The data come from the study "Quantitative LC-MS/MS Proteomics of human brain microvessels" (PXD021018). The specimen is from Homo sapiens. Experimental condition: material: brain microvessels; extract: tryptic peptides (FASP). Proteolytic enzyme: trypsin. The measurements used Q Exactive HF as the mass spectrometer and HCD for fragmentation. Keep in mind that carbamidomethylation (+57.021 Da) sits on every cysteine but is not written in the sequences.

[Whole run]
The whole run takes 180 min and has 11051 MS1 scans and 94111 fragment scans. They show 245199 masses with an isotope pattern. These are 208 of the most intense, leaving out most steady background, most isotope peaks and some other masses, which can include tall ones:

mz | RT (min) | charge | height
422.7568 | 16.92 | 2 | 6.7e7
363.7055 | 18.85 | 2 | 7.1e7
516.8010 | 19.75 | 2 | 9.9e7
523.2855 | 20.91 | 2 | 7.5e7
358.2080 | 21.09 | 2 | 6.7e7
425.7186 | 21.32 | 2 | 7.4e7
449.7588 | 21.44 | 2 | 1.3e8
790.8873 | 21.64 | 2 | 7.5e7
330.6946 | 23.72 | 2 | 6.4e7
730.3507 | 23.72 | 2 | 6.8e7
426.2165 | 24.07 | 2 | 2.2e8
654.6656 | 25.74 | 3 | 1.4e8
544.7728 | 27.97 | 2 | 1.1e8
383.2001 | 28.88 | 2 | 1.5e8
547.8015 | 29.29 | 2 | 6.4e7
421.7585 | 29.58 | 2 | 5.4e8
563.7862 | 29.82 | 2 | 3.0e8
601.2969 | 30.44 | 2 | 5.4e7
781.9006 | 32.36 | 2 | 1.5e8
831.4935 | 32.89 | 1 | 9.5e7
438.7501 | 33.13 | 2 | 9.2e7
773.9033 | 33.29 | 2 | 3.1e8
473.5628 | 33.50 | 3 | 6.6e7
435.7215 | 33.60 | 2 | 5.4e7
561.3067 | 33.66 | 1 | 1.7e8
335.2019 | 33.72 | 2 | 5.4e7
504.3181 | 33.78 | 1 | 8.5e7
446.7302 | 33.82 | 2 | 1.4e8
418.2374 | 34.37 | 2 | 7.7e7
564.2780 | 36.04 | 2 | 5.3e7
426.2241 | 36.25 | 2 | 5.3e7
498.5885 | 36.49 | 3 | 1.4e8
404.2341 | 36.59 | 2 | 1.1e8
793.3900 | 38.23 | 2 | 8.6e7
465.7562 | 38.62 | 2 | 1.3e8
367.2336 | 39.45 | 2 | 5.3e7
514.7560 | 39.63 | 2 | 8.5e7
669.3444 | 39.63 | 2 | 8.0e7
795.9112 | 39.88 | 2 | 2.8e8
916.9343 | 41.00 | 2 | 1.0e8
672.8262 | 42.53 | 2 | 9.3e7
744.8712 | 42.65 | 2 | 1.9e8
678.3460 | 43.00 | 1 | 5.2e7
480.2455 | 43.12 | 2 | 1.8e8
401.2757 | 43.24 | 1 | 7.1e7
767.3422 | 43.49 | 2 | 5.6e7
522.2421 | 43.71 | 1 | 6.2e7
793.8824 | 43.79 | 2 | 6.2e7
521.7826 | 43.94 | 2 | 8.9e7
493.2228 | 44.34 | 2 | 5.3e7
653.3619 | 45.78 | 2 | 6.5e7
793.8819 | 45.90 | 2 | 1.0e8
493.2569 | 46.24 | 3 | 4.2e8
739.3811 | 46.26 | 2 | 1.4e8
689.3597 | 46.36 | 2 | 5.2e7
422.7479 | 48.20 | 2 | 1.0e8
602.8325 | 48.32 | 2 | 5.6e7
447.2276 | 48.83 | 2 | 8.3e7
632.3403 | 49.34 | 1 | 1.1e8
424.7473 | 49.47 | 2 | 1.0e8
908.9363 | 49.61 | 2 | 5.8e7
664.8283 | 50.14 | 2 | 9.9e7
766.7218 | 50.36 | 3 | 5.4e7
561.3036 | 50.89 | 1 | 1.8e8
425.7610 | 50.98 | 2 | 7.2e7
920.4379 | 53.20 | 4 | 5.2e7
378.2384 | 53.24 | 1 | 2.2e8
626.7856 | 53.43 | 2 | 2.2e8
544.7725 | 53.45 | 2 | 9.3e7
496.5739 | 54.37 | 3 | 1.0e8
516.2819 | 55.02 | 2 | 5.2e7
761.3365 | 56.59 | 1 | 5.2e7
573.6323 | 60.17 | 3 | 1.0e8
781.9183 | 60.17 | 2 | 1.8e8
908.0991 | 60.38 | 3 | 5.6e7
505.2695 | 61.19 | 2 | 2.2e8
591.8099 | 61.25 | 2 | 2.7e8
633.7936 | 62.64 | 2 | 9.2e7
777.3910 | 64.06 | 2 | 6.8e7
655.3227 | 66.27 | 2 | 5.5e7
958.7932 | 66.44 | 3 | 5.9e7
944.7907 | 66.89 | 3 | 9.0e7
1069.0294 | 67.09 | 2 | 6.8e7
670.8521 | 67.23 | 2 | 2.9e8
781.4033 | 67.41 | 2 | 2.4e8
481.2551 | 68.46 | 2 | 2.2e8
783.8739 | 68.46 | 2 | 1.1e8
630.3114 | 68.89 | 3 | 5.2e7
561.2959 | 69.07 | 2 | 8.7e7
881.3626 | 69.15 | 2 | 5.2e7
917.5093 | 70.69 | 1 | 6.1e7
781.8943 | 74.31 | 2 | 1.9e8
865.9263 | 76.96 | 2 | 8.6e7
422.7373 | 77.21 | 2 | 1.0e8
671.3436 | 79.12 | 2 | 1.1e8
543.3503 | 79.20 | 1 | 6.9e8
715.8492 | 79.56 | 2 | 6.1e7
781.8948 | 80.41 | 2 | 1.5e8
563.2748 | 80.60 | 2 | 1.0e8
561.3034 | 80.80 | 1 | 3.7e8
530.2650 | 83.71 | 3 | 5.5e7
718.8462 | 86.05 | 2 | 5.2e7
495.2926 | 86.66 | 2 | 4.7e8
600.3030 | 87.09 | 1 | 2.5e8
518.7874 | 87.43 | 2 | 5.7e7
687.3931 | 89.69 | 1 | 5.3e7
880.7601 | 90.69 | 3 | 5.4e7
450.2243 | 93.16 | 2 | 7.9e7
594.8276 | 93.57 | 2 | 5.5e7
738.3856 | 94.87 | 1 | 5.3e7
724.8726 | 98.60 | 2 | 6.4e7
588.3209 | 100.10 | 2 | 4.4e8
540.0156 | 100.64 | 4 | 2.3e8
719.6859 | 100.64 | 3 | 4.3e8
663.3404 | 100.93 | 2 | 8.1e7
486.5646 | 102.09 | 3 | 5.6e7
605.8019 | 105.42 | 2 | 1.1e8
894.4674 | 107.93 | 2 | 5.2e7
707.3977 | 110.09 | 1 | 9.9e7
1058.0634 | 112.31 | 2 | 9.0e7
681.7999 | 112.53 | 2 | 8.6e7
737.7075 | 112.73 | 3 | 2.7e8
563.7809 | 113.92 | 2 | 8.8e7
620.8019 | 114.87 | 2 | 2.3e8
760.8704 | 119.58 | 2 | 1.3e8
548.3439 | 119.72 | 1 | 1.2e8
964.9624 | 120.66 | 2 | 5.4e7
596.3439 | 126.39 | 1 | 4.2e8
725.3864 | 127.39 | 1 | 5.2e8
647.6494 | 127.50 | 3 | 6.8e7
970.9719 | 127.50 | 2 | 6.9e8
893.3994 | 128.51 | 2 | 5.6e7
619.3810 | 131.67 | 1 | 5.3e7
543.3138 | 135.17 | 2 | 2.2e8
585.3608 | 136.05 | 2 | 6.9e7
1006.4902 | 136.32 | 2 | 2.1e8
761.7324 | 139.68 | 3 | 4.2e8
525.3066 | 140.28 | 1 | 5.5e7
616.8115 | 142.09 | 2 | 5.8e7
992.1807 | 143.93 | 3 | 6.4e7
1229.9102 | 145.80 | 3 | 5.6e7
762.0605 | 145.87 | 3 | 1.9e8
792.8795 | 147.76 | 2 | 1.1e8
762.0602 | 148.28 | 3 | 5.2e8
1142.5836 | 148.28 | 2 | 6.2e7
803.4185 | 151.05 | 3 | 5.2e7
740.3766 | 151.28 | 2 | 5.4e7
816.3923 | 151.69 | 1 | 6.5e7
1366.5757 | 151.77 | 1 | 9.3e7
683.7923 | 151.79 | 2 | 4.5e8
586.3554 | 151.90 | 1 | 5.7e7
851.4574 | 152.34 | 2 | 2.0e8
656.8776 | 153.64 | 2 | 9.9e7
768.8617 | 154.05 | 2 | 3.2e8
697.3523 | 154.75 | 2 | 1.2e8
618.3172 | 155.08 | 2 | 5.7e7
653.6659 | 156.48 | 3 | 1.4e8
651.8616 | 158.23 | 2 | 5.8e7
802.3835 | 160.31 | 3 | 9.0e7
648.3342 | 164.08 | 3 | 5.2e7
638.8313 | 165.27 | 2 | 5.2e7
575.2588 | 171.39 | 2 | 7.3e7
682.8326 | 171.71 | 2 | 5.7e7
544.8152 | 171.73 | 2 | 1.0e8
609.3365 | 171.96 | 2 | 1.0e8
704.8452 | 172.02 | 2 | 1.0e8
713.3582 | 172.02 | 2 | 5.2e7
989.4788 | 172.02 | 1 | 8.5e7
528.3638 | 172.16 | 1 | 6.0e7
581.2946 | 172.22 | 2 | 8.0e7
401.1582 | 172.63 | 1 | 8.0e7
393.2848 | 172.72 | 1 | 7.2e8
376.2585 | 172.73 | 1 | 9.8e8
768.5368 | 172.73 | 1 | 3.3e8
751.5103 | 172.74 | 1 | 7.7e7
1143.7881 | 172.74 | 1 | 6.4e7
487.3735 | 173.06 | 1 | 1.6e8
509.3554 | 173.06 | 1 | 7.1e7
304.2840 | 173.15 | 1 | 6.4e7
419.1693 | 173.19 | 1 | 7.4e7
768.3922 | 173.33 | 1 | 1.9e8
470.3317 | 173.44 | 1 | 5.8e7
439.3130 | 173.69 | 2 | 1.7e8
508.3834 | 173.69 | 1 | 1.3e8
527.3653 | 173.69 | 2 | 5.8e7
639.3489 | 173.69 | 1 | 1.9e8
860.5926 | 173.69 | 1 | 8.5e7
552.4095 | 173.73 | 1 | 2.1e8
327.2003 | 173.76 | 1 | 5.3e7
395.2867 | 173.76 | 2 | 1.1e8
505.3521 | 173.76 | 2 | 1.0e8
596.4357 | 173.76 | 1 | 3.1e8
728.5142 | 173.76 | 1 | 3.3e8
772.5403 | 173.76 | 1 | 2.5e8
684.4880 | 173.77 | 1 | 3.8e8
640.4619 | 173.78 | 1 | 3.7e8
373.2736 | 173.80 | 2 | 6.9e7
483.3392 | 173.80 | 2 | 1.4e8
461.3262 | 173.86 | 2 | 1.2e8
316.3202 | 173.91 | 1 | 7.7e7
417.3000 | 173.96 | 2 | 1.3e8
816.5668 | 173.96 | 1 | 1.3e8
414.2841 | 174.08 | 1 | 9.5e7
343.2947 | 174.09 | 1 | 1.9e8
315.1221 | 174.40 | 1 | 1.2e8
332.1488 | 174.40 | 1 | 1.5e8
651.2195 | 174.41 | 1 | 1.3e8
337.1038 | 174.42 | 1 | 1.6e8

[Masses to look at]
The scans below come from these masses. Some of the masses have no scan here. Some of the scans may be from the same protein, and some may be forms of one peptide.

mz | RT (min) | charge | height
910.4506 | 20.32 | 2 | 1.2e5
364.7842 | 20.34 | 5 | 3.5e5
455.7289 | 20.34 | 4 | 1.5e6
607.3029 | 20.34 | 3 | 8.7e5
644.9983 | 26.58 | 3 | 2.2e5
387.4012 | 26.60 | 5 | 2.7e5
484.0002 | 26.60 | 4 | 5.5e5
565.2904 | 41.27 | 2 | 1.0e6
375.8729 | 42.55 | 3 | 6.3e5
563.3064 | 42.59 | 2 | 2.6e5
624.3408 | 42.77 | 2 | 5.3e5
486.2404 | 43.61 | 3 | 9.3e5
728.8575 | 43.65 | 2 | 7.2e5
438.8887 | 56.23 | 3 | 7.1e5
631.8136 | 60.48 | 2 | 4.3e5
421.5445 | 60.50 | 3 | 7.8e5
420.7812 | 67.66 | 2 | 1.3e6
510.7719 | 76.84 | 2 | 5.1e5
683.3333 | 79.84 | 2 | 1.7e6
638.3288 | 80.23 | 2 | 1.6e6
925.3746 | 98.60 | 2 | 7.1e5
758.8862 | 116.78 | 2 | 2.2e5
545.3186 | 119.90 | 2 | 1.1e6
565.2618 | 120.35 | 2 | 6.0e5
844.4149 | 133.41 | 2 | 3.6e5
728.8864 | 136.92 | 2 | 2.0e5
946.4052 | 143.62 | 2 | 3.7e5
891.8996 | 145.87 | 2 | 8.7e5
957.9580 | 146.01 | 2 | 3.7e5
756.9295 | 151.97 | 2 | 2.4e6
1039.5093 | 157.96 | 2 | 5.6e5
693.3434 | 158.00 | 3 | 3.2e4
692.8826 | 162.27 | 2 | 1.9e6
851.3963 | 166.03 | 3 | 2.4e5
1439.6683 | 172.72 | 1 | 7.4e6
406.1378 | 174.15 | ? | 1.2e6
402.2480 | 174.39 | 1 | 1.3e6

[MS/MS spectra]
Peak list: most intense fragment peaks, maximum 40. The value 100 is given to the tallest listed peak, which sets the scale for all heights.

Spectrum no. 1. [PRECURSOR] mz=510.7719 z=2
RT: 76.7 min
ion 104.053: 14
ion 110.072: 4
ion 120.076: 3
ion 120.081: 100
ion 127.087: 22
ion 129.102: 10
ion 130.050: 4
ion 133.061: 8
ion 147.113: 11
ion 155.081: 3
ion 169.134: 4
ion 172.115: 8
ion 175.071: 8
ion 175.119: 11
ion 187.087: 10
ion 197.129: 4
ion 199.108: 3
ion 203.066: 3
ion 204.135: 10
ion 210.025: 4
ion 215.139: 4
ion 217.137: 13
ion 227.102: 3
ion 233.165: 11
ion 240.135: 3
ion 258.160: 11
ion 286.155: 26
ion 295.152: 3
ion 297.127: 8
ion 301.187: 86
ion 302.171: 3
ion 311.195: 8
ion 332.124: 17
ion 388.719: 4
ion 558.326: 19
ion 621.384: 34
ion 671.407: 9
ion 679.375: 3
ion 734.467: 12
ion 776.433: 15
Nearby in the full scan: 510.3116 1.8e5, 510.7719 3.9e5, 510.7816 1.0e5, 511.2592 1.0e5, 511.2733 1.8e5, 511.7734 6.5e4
Peaks accounted for: F immonium (120.081), internal-PG-CO (127.087), y1-H2O (129.102), y1 (147.113), internal-PG (155.081), a2 (175.071), b2 (203.066), y2 (204.135), y3 (301.187), b3-H2O (332.124), y6 (558.326), y7 (671.407)
Top hit: DSFLGSIPGK (secure, 99%)

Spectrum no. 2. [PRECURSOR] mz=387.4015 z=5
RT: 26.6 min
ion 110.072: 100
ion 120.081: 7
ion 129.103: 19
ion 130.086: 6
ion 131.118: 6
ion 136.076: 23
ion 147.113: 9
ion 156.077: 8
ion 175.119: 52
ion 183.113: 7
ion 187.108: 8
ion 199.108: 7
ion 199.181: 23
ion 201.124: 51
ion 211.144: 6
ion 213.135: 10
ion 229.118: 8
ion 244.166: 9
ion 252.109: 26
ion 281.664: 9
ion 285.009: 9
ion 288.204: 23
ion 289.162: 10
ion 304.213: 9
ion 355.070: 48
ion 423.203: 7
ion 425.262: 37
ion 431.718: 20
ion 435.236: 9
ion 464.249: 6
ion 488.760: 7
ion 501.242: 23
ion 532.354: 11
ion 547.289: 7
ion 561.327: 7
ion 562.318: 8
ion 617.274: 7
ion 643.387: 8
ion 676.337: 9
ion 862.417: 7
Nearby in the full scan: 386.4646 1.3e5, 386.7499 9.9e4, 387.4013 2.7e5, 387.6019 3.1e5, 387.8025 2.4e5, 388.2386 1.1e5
Peaks accounted for: H immonium (110.072), y1 (175.119), a2 (199.181), internal-ID-CO (201.124), y3++ (213.135), internal-ID (229.118), internal-HN (252.109), y4++ (281.664), y2 (288.204), y7-NH3++ (423.203), y3 (425.262), y7++ (431.718), y4 (562.318)
Top hit: LIDLHNHDLGENHHLR (probable, 90%)

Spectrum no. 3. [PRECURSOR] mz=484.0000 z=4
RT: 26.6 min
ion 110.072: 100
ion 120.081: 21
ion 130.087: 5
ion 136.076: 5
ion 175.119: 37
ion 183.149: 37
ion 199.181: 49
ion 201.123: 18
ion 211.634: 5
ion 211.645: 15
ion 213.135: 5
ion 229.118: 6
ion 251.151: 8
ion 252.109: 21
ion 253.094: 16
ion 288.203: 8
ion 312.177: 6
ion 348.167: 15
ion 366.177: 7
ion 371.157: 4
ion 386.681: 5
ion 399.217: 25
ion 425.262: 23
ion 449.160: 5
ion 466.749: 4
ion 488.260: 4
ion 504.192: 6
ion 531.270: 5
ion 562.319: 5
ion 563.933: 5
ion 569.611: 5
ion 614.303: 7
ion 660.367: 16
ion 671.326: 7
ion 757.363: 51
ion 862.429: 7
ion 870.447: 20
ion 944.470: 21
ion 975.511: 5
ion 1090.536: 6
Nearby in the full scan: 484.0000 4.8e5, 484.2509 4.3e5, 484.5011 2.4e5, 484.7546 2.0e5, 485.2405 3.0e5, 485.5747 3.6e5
Same neutral mass as scan 2, at another charge and at about the same time. Recurring here: scan 2's y1, y2, y3, y3++ and y4.
Peaks accounted for: H immonium (110.072), y1 (175.119), a2 (199.181), internal-ID-CO (201.123), y3++ (213.135), internal-ID (229.118), internal-LH (251.151), internal-HN (252.109), internal-HD (253.094), y2 (288.203), internal-DLH (366.177), y3 (425.262), y8++ (488.260), internal-HNHD (504.192), y13+++ (531.270), y4 (562.319), y14+++ (569.611), y10++ (614.303), y11++ (671.326), y7 (862.429), y8 (975.511), y9 (1090.536)
Top hit: LIDLHNHDLGENHHLR (secure, 99%)

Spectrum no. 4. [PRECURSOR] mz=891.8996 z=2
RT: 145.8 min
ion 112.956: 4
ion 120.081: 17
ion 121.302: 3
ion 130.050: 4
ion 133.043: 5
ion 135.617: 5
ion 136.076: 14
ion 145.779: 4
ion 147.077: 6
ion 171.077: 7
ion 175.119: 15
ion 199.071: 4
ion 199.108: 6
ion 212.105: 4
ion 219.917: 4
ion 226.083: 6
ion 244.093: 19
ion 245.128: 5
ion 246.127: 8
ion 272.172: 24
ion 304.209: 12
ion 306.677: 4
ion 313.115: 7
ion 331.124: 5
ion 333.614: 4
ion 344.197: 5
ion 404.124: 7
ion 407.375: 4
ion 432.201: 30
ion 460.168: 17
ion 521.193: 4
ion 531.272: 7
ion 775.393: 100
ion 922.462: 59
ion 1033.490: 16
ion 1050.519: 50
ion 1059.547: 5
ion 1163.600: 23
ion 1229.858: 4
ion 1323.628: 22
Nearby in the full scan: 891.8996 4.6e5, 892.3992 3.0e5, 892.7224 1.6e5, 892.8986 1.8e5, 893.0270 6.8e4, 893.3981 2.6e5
Peaks accounted for: F immonium (120.081), C(cam) immonium (133.043), y1 (175.119), b2-H2O (199.071), internal-NE-H2O (226.083), internal-NE (244.093), internal-FP (245.128), y2 (272.172), b3-H2O (313.115), b3 (331.124), internal-PFV (344.197), internal-NEC (404.124), y3 (432.201), b4 (460.168), y4 (531.272), y6 (775.393), y7 (922.462), y8-NH3 (1033.490), y8 (1050.519), y9 (1163.600), y10 (1323.628)
Top hit: DTNECIQFPFVCPR (secure, 99%)

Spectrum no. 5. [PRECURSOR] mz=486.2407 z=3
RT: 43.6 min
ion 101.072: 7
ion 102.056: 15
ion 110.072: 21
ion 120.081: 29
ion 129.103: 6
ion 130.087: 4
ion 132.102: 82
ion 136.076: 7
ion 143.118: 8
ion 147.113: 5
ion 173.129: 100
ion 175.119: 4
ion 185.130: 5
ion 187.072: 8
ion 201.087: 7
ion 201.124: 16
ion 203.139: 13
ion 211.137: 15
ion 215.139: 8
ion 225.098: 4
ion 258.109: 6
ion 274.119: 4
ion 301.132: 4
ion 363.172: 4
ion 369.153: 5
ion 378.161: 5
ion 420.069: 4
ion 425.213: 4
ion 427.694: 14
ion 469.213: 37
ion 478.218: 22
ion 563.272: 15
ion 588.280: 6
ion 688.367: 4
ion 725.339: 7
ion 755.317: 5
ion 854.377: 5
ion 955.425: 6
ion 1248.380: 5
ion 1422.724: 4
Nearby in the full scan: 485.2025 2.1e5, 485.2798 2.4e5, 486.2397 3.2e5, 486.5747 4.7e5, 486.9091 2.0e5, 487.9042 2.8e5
Peaks accounted for: E immonium (102.056), H immonium (110.072), y1 (132.102), Y immonium (136.076), a2 (173.129), y2-H2O (185.130), internal-GE (187.072), internal-EA (201.087), b2 (201.124), y2 (203.139), internal-TL (215.139), internal-SH (225.098), internal-GEA (258.109), internal-HY (301.132), b6++ (363.172), b4 (425.213), b7++ (427.694), b8-H2O++ (469.213), b8++ (478.218), b10++ (563.272), b5 (588.280), b6 (725.339), b7 (854.377), b8 (955.425)
Top hit: SISHYHETLGEAL (secure, 99%)

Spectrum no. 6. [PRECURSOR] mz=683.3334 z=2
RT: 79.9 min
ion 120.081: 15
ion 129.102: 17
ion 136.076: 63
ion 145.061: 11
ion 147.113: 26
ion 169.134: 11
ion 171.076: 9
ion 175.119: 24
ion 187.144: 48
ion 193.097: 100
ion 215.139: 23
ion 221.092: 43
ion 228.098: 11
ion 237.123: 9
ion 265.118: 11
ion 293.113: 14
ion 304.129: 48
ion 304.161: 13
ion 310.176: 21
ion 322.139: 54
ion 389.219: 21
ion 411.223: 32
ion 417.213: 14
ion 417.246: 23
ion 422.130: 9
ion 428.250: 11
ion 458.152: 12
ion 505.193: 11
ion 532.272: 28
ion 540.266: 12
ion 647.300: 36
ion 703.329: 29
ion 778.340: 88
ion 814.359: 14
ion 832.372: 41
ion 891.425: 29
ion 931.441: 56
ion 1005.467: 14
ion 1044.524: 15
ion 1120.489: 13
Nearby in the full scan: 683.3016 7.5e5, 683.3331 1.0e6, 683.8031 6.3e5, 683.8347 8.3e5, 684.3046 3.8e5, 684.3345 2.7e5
Peaks accounted for: y1-H2O (129.102), Y immonium (136.076), y1 (147.113), internal-TL-CO (187.144), a2 (193.097), internal-TL (215.139), b2 (221.092), internal-YT-CO (237.123), internal-YT (265.118), internal-EY (293.113), b3-H2O (304.129), y2 (310.176), b3 (322.139), y3 (411.223), b4-H2O (417.213), y4 (540.266), y5 (703.329), y6-H2O (814.359), y6 (832.372), y7 (931.441), y8 (1044.524)
Top hit: GYTLVEYETYK (secure, 99%)
Probably mixed in: GSTDNLMDDIER, charge 2, m/z 683.30; its peaks: b2 (145.061), y1 (175.119), y2 (304.161), y3 (417.246), y4 (532.272), y5 (647.300), y6 (778.340), y7 (891.425), y8 (1005.467), y9 (1120.489)

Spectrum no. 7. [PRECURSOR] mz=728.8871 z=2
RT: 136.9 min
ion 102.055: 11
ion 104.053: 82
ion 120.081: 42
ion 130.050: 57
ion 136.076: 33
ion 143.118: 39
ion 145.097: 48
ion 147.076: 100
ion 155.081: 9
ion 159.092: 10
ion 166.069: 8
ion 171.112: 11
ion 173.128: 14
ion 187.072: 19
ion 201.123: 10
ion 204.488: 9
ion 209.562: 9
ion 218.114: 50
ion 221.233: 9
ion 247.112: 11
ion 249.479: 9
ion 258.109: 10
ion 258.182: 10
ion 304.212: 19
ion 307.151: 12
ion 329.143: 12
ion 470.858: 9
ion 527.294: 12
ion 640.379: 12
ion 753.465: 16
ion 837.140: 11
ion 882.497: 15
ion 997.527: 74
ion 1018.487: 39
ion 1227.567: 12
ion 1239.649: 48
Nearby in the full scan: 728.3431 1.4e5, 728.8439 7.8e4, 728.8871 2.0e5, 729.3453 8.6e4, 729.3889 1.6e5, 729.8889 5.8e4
Peaks accounted for: E immonium (102.055), y1-NH3 (130.050), y1 (147.076), y2 (218.114), internal-QE (258.109), y3-H2O (329.143), b4 (527.294), b5 (640.379), b6 (753.465), b7 (882.497), b8 (997.527), b10 (1239.649)
Top hit: RIQEIIEDLEAQ (secure, 99%)

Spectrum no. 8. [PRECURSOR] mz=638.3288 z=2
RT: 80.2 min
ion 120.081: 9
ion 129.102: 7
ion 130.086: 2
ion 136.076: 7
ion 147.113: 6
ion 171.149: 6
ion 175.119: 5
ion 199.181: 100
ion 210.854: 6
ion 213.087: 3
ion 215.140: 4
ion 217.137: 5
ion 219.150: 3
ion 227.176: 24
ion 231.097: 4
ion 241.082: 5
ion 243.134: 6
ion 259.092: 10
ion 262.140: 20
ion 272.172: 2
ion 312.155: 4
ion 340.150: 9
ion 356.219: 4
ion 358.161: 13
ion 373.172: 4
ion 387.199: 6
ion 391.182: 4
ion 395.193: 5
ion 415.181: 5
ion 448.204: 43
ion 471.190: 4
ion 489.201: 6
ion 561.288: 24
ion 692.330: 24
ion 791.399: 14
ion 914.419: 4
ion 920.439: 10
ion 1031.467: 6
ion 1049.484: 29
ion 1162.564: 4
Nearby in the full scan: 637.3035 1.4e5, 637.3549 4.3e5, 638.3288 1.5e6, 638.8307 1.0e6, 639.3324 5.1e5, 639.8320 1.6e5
Peaks accounted for: y1-H2O (129.102), y1-NH3 (130.086), y1 (147.113), a2 (199.181), internal-IE-CO (215.140), b2 (227.176), internal-EE-CO (231.097), internal-EE-H2O (241.082), internal-IE (243.134), internal-EE (259.092), y2 (262.140), internal-EEV-H2O (340.150), b3 (356.219), internal-EEV (358.161), y3-H2O (373.172), y7-H2O++ (387.199), y3 (391.182), internal-IGED (415.181), y4 (448.204), internal-EEVM (489.201), y5 (561.288), y6 (692.330), y7 (791.399), y8 (920.439), y9-H2O (1031.467), y9 (1049.484), y10 (1162.564)
Top hit: LIEEVMIGEDK (secure, 99%)

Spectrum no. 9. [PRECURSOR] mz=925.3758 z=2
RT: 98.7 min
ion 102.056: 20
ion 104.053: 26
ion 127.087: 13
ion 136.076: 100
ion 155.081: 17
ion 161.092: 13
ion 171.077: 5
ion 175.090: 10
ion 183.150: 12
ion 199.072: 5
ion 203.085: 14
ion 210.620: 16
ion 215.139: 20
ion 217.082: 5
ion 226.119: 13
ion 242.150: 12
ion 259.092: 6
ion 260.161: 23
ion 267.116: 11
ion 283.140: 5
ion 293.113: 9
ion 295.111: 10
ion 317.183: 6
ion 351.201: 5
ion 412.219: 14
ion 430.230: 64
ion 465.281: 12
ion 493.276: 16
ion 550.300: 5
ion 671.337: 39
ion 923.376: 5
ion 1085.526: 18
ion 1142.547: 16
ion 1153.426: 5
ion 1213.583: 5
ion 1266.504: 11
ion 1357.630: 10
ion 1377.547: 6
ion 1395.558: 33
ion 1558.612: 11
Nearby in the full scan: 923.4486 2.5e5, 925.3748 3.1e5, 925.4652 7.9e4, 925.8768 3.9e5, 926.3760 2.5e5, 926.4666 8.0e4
Peaks accounted for: a1 (102.056), M immonium (104.053), Y immonium (136.076), y2 (161.092), a2 (215.139), b10 (1266.504), y11 (1377.547), b11 (1395.558), b12 (1558.612)
Top hit: ELDDYREESEEYMAA (favoured, 80%); something unlisted (outside chance, 20%)

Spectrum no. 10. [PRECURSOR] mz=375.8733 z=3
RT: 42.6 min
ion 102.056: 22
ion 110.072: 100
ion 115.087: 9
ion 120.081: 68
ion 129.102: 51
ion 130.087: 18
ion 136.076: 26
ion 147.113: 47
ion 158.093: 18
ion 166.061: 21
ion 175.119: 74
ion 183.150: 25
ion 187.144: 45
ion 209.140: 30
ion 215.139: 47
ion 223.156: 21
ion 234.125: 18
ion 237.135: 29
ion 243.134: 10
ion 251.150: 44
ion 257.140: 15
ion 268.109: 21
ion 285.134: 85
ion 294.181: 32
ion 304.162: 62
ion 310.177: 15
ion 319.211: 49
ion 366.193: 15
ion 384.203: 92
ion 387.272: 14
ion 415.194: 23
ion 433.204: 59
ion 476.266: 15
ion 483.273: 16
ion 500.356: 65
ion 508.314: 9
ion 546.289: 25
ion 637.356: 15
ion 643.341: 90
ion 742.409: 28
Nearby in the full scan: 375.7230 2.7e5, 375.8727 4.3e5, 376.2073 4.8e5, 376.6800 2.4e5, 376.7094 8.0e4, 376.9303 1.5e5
Peaks accounted for: E immonium (102.056), H immonium (110.072), F immonium (120.081), y1-NH3 (158.093), y1 (175.119), internal-HV-CO (209.140), internal-LE-CO (215.139), internal-HV (237.135), internal-LE (243.134), internal-FH-CO (257.140), internal-FH (285.134), y2 (304.162), b3-H2O (366.193), b3 (384.203), y3-H2O (415.194), y3 (433.204), b4 (483.273), y4 (546.289), y5 (643.341), y6 (742.409)
Top hit: VFHVPLEER (secure, 99%)

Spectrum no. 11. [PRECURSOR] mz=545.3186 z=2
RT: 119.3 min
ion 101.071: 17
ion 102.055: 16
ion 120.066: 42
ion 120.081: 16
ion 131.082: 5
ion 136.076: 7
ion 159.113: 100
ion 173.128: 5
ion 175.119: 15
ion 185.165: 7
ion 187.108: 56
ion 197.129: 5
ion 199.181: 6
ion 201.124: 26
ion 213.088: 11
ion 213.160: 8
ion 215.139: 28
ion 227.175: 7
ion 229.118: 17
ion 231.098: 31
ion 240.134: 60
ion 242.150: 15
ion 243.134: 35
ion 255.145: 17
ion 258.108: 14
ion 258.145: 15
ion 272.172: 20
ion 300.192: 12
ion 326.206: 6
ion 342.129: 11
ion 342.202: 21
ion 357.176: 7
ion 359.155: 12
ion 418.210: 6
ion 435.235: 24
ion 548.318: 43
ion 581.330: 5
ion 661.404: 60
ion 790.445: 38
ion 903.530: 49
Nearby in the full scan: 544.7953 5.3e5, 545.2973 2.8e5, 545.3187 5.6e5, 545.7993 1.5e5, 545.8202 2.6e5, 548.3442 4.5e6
Peaks accounted for: E immonium (102.055), Y immonium (136.076), a2 (159.113), y1 (175.119), internal-VL-CO (185.165), b2 (187.108), internal-IL-CO (199.181), internal-VL (213.160), internal-LE-CO (215.139), internal-IL (227.175), internal-LE (243.134), y2-NH3 (255.145), y2 (272.172), b3 (300.192), internal-VLE (342.202), y3-NH3 (418.210), y3 (435.235), y4 (548.318), y5 (661.404), y6 (790.445), y7 (903.530)
Top hit: SVLEILYPR (secure, 99%)

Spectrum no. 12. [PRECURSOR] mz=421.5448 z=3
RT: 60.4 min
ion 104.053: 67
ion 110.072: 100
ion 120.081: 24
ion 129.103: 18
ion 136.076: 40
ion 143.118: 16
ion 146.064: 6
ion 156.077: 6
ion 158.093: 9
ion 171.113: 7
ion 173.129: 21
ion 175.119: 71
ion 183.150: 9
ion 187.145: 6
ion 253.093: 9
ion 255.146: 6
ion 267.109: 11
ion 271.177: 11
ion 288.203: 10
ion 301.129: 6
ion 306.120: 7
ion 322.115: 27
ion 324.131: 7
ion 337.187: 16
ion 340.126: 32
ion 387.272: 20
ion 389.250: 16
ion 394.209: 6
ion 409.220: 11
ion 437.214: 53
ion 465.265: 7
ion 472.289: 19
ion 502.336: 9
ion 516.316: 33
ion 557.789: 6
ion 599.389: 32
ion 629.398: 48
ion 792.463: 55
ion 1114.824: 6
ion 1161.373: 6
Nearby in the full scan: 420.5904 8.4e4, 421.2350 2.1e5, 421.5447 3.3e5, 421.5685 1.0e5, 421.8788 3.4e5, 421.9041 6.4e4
Peaks accounted for: M immonium (104.053), H immonium (110.072), Y immonium (136.076), y1-NH3 (158.093), y1 (175.119), internal-DH (253.093), y2-NH3 (271.177), y2 (288.203), internal-HY (301.129), internal-SDH-H2O (322.115), internal-SDH (340.126), y3 (387.272), y7++ (465.265), y4 (516.316), y5 (629.398), y6 (792.463)
Top hit: MSDHYLEVLR (secure, 99%)

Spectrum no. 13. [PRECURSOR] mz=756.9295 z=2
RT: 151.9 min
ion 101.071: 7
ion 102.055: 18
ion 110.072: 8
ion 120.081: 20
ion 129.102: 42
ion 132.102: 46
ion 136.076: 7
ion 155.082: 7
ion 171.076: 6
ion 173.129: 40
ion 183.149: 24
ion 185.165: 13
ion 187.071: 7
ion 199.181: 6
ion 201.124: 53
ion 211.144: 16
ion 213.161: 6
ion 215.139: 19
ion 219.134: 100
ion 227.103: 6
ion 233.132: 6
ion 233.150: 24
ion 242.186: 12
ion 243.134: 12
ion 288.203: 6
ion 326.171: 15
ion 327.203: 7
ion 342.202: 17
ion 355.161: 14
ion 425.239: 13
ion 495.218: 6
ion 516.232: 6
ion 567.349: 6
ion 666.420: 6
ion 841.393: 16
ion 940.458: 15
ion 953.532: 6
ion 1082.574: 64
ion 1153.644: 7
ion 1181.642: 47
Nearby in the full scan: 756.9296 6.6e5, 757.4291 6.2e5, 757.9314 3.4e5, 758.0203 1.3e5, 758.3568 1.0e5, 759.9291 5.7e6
Peaks accounted for: E immonium (102.055), y1 (132.102), internal-LP-CO (183.149), internal-VI-CO (185.165), internal-EG (187.071), y2-H2O (201.124), internal-LP (211.144), internal-VI (213.161), y2 (219.134), b2 (242.186), internal-PID (326.171), internal-EVI (342.202), internal-PIDV (425.239), b5 (567.349), b6 (666.420), b9 (953.532), b10 (1082.574), a11 (1153.644), b11 (1181.642)
Top hit: KLPIDVTEGEVISL (secure, 99%)

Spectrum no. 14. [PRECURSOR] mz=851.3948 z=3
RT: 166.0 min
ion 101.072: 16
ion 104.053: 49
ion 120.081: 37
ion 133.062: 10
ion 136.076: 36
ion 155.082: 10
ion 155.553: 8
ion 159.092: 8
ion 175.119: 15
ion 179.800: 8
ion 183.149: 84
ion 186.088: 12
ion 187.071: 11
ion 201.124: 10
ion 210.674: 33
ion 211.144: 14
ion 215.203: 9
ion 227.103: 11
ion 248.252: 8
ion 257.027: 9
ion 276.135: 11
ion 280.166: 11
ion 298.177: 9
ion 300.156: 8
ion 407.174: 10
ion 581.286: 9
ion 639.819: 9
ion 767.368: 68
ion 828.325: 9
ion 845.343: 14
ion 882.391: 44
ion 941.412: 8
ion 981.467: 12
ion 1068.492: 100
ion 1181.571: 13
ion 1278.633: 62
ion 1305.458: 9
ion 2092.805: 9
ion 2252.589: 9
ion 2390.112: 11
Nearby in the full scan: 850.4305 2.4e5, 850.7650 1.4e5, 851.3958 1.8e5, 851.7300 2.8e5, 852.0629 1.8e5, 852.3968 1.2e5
Peaks accounted for: Q immonium (101.072), M immonium (104.053), F immonium (120.081), W immonium (159.092), y1 (175.119), internal-PI-CO (183.149), internal-GQ (186.088), internal-EG (187.071), internal-IS (201.124), internal-PI (211.144), internal-PIS-H2O (280.166), internal-PIS (298.177), internal-EGL (300.156), internal-CFV (407.174), y4 (581.286), y10++ (639.819), y5 (767.368), b8-NH3 (828.325), b8 (845.343), y6 (882.391), b9-NH3 (941.412), y7 (981.467), y8 (1068.492), y9 (1181.571), y10 (1278.633)
Top hit: MEGLNGQDLMGQPISVDWCFVR (probable, 90%)

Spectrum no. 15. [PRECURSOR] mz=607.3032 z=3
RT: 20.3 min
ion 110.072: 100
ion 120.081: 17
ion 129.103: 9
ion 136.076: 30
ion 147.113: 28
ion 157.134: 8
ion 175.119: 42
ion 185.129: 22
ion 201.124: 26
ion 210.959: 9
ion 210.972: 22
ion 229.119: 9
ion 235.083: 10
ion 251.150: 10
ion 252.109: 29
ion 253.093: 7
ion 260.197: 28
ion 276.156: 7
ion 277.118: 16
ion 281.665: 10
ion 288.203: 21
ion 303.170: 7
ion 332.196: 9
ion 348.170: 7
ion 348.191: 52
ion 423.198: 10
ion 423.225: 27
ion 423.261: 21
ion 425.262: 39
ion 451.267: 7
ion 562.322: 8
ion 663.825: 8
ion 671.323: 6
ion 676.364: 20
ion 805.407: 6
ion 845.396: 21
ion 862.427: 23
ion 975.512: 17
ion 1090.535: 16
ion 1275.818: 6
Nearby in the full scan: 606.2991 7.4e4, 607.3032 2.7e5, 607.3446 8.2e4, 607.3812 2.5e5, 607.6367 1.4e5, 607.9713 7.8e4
Compared with scan 3, the neutral mass is about 113.08 Da lighter. Recurring here: that scan's y1, y2, y3, y4, y7, y8, y9 and y11++.
Peaks accounted for: H immonium (110.072), y1 (175.119), a2 (201.124), b2 (229.119), internal-LH (251.150), internal-HN (252.109), internal-HD (253.093), y4++ (281.665), y2 (288.203), b7++ (423.198), y3 (425.262), y4 (562.322), y11++ (671.323), y5 (676.364), y6 (805.407), b7 (845.396), y7 (862.427), y8 (975.512), y9 (1090.535)
Top hit: IDLHNHDLGENHHLR (secure, 99%)

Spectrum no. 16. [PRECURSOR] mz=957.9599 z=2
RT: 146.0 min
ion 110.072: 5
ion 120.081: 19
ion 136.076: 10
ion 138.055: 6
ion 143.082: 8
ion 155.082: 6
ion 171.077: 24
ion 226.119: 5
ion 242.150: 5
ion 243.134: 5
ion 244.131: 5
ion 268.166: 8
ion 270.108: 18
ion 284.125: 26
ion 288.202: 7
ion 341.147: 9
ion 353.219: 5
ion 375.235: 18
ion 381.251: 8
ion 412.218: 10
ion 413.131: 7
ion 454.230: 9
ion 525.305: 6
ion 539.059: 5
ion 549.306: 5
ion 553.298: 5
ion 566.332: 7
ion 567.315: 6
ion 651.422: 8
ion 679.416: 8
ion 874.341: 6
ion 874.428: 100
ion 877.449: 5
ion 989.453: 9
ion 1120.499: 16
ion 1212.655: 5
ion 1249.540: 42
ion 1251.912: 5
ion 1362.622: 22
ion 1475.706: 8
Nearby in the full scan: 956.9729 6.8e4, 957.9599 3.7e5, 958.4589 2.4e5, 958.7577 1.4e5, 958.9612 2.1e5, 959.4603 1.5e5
Peaks accounted for: internal-GP (155.082), internal-IE (243.134), internal-GPD (270.108), internal-PDA (284.125), internal-GPDA (341.147), y3 (375.235), a6 (525.305), b6 (553.298), y8 (874.428), y9 (989.453), y10 (1120.499), y11 (1249.540), y12 (1362.622), y13 (1475.706)
Top hit: VGPDALIEMDPEASDLSR (probable, 90%)

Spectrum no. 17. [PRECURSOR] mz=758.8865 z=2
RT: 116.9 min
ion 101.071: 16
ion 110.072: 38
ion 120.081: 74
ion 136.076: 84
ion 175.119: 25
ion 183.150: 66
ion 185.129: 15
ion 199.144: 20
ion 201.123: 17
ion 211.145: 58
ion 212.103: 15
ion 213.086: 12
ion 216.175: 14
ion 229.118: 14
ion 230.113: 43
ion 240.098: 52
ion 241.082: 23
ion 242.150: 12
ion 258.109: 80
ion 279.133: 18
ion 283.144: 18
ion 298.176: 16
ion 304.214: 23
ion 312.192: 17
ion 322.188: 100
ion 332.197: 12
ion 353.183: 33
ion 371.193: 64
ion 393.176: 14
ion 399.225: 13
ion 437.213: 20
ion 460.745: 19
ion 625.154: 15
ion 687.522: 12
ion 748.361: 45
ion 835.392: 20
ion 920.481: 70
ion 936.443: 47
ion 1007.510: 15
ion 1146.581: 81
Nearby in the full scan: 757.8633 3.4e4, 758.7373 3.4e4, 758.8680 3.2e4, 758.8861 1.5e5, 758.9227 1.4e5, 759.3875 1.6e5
Peaks accounted for: a1 (101.071), F immonium (120.081), y1 (175.119), internal-LP-CO (183.150), internal-LP (211.145), a2 (230.113), b2-H2O (240.098), b2-NH3 (241.082), b2 (258.109), internal-PLT (312.192), y2 (322.188), b3-H2O (353.183), b3 (371.193), internal-PLTS (399.225), y3 (437.213), y6 (748.361), y7 (835.392), y8 (936.443), y10 (1146.581)
Top hit: QELPLTSPVDDFR (secure, 99%)

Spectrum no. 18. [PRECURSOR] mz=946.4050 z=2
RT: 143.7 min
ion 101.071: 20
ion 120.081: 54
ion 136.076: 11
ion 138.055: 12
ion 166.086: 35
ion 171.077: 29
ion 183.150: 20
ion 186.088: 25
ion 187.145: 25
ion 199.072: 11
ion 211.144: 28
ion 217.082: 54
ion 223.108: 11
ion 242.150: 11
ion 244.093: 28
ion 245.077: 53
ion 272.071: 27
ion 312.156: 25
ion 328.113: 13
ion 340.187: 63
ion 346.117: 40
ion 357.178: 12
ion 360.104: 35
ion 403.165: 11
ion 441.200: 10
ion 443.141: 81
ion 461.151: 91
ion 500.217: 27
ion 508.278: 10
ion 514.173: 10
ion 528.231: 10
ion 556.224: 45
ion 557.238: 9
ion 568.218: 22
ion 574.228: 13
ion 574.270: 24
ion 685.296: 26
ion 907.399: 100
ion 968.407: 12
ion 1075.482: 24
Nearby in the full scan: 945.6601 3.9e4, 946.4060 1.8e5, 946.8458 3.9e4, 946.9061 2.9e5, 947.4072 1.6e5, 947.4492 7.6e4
Peaks accounted for: Q immonium (101.071), F immonium (120.081), y1 (166.086), internal-PL-CO (183.150), internal-GQ (186.088), internal-PL (211.144), a2 (217.082), y2 (223.108), internal-LQ (242.150), internal-QD (244.093), b2 (245.077), internal-PLE (340.187), internal-CGQ (346.117), internal-LQD (357.178), b3 (360.104), internal-LEC (403.165), b4-H2O (443.141), b4 (461.151), internal-PLEC (500.217), internal-PAPLE (508.278), b5-H2O (556.224), internal-PLECG (557.238), y5 (568.218), b5 (574.228), internal-PLECGQ (685.296), y8 (907.399), y10 (1075.482)
Top hit: DEDTLQDPAPLECGQGF (secure, 99%)

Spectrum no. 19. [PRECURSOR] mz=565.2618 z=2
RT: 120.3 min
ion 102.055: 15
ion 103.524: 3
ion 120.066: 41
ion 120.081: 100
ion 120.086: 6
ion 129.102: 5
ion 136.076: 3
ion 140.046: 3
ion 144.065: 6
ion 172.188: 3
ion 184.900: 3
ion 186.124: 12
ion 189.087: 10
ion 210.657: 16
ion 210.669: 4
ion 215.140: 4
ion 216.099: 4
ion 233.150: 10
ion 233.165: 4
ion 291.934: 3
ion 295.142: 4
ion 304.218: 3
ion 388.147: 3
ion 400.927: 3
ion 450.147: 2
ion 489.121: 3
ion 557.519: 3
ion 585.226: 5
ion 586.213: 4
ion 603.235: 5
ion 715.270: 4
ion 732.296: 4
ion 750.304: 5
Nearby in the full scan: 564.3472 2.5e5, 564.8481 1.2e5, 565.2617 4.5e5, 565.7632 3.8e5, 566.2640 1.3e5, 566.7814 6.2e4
Peaks accounted for: y1-H2O (102.055), y1 (120.066), F immonium (120.081), a2 (189.087), y2-H2O (215.140), internal-TN (216.099), y2 (233.150), internal-FF (295.142), b4 (388.147), b6-H2O (585.226), b6-NH3 (586.213), b6 (603.235), b7-H2O (732.296), b7 (750.304)
Top hit: DTNGSQFFIT (secure, 99%)

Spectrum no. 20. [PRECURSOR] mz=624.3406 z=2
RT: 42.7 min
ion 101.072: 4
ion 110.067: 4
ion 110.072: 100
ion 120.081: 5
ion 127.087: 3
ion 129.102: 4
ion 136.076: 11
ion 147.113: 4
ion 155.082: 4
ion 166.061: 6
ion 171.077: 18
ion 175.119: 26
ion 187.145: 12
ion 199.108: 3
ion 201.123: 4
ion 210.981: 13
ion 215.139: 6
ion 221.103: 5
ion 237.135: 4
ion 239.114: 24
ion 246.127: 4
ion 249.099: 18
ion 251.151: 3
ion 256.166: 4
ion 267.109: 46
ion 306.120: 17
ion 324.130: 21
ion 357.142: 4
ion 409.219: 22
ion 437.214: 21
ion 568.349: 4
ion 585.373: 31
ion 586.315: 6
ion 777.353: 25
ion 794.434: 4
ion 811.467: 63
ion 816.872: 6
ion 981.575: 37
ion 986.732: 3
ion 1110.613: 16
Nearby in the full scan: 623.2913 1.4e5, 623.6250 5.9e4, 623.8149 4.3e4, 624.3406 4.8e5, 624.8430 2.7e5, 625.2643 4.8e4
Peaks accounted for: H immonium (110.072), y1 (175.119), internal-TL-CO (187.145), internal-VT (201.123), internal-TL (215.139), a2 (239.114), b2-H2O (249.099), b2 (267.109), b3-H2O (306.120), b3 (324.130), a4 (409.219), b4 (437.214), y5-NH3 (568.349), y5 (585.373), y7-NH3 (794.434), y7 (811.467), y9 (981.575), y10 (1110.613)
Top hit: HEGLPEPVTLR (secure, 99%)

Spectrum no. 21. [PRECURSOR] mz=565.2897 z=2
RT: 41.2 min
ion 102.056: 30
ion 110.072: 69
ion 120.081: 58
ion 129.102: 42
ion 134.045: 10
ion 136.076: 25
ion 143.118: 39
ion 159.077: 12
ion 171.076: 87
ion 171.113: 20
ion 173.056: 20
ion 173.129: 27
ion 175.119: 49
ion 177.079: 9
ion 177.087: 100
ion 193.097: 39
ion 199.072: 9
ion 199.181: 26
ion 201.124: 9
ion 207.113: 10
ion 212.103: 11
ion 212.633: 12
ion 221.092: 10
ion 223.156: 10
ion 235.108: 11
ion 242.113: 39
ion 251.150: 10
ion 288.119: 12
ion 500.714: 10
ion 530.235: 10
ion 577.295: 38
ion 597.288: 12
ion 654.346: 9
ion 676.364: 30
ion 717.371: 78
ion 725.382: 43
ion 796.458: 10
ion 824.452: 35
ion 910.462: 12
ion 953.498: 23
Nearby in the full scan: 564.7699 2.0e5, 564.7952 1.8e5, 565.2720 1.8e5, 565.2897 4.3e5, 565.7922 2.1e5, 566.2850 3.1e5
Peaks accounted for: E immonium (102.056), y2-H2O (159.077), y2 (177.087), y3-H2O (288.119), internal-PGLEEA (597.288), b6 (654.346), b7 (725.382), a8 (796.458), b8 (824.452), b9 (953.498)
Top hit: KPGLEEAVESA (probable, 85%); something unlisted (outside chance, 15%)

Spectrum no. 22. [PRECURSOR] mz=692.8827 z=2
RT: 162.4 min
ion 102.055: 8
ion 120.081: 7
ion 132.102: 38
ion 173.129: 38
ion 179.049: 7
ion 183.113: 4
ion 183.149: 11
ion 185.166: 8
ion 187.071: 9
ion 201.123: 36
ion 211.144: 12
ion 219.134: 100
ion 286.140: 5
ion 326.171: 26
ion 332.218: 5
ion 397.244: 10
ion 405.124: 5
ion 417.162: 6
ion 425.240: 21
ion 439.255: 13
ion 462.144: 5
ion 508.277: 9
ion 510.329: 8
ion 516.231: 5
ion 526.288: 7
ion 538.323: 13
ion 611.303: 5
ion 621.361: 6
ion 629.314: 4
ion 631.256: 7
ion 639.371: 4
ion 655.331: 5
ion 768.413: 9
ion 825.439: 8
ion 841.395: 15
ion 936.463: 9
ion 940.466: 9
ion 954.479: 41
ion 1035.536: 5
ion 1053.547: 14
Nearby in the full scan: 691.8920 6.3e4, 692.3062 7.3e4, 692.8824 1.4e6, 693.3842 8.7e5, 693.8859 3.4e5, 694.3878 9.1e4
Relative to scan 13, the neutral mass is about 128.09 Da lighter. Shared peaks include that scan's y1 and y2. Moved by the same mass: that scan's b5 to 439.255 (b4 here), b6 to 538.323 (b5 here), b9 to 825.439 (b8 here), b10 to 954.479 (b9 here), b11 to 1053.547 (b10 here).
Peaks accounted for: E immonium (102.055), y1 (132.102), a2 (183.149), internal-EG (187.071), y2-H2O (201.123), b2 (211.144), y2 (219.134), internal-GEV (286.140), internal-PID (326.171), y3 (332.218), internal-TEGE (417.162), internal-PIDV (425.240), b4 (439.255), a5 (510.329), internal-PIDVT (526.288), b5 (538.323), b6-H2O (621.361), b6 (639.371), internal-PIDVTE (655.331), b7 (768.413), b8 (825.439), b9-H2O (936.463), b9 (954.479), b10-H2O (1035.536), b10 (1053.547)
Top hit: LPIDVTEGEVISL (secure, 98%)

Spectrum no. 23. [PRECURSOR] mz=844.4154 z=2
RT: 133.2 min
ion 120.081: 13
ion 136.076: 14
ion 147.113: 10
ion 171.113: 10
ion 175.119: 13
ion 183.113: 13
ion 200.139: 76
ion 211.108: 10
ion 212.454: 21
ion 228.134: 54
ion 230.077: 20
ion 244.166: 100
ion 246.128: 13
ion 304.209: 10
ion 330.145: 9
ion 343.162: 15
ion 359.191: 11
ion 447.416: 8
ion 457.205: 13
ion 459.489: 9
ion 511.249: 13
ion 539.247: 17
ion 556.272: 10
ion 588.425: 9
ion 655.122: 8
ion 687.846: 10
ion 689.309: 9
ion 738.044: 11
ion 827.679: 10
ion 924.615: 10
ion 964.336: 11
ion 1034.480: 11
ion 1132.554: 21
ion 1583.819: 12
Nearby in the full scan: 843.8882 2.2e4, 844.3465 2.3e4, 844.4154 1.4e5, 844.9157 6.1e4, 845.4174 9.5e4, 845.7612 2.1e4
Peaks accounted for: y1 (147.113), a2 (200.139), b2-NH3 (211.108), b2 (228.134), internal-DN (230.077), y2 (244.166), b3 (343.162), y3 (359.191), b4 (457.205), b5-NH3 (539.247), b5 (556.272), y10 (1132.554)
Top hit: NLDNVVEDSMLVDPK (secure, 99%)

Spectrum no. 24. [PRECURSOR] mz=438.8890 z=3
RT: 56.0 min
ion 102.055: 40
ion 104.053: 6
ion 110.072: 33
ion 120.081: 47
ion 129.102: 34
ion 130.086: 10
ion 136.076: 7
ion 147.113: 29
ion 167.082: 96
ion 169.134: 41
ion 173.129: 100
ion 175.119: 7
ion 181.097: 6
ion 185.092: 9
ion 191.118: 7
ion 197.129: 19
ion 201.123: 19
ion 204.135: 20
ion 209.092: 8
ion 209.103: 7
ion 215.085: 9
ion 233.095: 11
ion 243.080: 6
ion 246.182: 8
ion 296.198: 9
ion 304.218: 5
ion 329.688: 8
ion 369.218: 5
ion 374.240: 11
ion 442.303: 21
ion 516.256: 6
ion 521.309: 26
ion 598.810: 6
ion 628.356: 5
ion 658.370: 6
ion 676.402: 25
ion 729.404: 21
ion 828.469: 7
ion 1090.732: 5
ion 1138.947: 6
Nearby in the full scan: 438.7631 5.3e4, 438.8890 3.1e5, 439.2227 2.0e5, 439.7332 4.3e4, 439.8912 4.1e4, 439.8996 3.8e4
Peaks accounted for: a1 (102.055), M immonium (104.053), H immonium (110.072), F immonium (120.081), y1-H2O (129.102), y1-NH3 (130.086), y1 (147.113), y2 (204.135), a2 (233.095), b2-H2O (243.080), y6++ (329.688), y4 (374.240), y5 (521.309), y6 (658.370), y7 (729.404), y8 (828.469)
Top hit: EMEPVAHFGLGK (secure, 99%)

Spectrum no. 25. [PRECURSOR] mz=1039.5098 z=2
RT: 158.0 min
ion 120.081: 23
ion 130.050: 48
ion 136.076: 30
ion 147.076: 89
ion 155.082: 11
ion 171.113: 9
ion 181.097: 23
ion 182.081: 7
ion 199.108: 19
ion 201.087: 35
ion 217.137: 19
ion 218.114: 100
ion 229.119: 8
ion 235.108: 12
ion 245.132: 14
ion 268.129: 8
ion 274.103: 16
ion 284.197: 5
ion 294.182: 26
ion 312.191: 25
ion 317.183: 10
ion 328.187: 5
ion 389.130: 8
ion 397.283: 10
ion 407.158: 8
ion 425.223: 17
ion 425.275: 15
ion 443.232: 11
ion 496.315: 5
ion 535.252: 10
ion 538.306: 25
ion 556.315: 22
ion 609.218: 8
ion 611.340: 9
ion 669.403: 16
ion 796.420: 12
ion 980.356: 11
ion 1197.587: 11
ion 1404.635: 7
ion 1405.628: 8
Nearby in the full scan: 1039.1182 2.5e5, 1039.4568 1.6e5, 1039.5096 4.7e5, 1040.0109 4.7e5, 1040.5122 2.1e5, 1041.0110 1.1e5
Peaks accounted for: y1-NH3 (130.050), Y immonium (136.076), y1 (147.076), internal-VA (171.113), internal-PT-H2O (181.097), internal-PT (199.108), y2-NH3 (201.087), a2 (217.137), y2 (218.114), internal-DL (229.119), b2 (245.132), internal-DSA (274.103), internal-LVA (284.197), internal-LPT-H2O (294.182), internal-LPT (312.191), y3 (317.183), internal-DLV (328.187), internal-DSAD (389.130), internal-AGYD (407.158), b4-H2O (425.223), internal-LPTI (425.275), b4 (443.232), internal-PTIIA (496.315), b5-H2O (538.306), b5 (556.315), internal-PTIIAD (611.340), b6 (669.403)
Top hit: MLPTIIADNAGYDSADLVAQ (probable, 90%)

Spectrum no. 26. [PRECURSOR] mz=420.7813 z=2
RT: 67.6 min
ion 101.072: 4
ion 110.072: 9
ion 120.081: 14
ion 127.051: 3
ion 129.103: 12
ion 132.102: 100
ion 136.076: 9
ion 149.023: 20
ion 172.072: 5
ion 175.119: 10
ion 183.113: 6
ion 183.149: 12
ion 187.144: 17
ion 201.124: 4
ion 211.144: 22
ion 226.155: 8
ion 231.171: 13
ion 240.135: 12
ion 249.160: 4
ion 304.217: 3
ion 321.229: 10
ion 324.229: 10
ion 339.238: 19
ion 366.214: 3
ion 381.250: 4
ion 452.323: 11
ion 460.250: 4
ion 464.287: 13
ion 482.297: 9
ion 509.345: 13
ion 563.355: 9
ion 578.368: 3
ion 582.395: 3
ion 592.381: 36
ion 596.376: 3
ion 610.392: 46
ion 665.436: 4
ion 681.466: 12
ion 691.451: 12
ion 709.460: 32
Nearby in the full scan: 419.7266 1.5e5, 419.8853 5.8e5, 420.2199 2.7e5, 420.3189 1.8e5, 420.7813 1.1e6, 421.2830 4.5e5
Peaks accounted for: y1 (132.102), internal-TV-H2O (183.113), internal-PL-CO (183.149), internal-TV (201.124), internal-PL (211.144), b2 (226.155), y2 (231.171), b3-H2O (321.229), internal-PLI (324.229), b3 (339.238), internal-PLIG (381.250), b4 (452.323), internal-PLIGT (482.297), b5 (509.345), a6 (582.395), b6-H2O (592.381), b6 (610.392), a7 (681.466), b7-H2O (691.451), b7 (709.460)
Top hit: KPLIGTVL (secure, 99%)

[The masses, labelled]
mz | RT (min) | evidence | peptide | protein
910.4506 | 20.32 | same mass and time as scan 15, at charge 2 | IDLHNHDLGENHHLR | PTBP1
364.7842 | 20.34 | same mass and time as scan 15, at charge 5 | IDLHNHDLGENHHLR | PTBP1
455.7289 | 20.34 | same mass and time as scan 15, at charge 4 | IDLHNHDLGENHHLR | PTBP1
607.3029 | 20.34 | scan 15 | IDLHNHDLGENHHLR | PTBP1
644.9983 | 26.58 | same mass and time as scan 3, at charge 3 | LIDLHNHDLGENHHLR | PTBP1
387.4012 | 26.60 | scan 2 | LIDLHNHDLGENHHLR | PTBP1
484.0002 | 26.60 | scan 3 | LIDLHNHDLGENHHLR | PTBP1
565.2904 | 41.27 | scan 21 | KPGLEEAVESA | IARS2
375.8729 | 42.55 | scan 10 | VFHVPLEER | HDLBP
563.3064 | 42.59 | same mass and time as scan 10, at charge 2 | VFHVPLEER | HDLBP
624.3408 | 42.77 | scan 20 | HEGLPEPVTLR | HLA-E
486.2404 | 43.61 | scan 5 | SISHYHETLGEAL | TM9SF3
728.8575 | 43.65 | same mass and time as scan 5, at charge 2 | SISHYHETLGEAL | TM9SF3
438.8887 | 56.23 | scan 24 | EMEPVAHFGLGK | CRTAC1
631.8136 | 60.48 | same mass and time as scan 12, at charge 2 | MSDHYLEVLR | KBTBD11
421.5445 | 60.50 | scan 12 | MSDHYLEVLR | KBTBD11
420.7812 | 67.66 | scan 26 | KPLIGTVL | CDH5
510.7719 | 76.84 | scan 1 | DSFLGSIPGK | IARS2
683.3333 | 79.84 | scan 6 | GYTLVEYETYK | RBM8A
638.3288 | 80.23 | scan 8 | LIEEVMIGEDK | CCT2
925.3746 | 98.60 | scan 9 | ELDDYREESEEYMAA (uncertain) | OCLN, if the peptide is right
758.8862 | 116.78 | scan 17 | QELPLTSPVDDFR | OCLN
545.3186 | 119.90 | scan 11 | SVLEILYPR | CRTAC1
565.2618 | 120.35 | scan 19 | DTNGSQFFIT | PPIB (or a close relative)
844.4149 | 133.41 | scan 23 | NLDNVVEDSMLVDPK | HDLBP
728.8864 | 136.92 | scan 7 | RIQEIIEDLEAQ | HDLBP
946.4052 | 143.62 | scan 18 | DEDTLQDPAPLECGQGF | CRTAC1
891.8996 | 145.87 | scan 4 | DTNECIQFPFVCPR | CRTAC1
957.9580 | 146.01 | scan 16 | VGPDALIEMDPEASDLSR | CRTAC1
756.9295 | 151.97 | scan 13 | KLPIDVTEGEVISL | PTBP1
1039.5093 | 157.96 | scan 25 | MLPTIIADNAGYDSADLVAQ | CCT2
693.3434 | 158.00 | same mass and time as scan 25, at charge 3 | MLPTIIADNAGYDSADLVAQ | CCT2
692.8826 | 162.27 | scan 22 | LPIDVTEGEVISL | PTBP1
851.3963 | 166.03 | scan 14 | MEGLNGQDLMGQPISVDWCFVR | RBM8A
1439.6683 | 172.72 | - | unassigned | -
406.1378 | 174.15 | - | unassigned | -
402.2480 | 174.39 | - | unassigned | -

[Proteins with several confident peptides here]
- Scans 1 and 21: 2 peptides of Isoleucine--tRNA ligase, mitochondrial (IARS2, Q9NSE4). These scans cover residues 872-882 and 887-896 of its 1012 residues.
- Scans 2, 3, 13, 15 and 22: 4 peptides of Polypyrimidine tract-binding protein 1 (PTBP1, P26599). These scans cover residues 65-78 and 534-549 of its 557 residues.
- Scans 4, 11, 16, 18 and 24: 5 peptides of Cartilage acidic protein 1 (CRTAC1, Q9NQ79). These scans cover residues 203-220, 486-497, 524-549 and 559-572 of its 661 residues.
- Scans 6 and 14: 2 peptides of RNA-binding protein 8A (RBM8A, Q9Y5S9). These scans cover residues 115-125 and 131-152 of its 174 residues.
- Scans 7, 10 and 23: 3 peptides of Vigilin (HDLBP, Q00341). These scans cover residues 79-87, 796-810 and 862-873 of its 1268 residues.
- Scans 8 and 25: 2 peptides of T-complex protein 1 subunit beta (CCT2, P78371). These scans cover residues 348-358 and 445-464 of its 535 residues.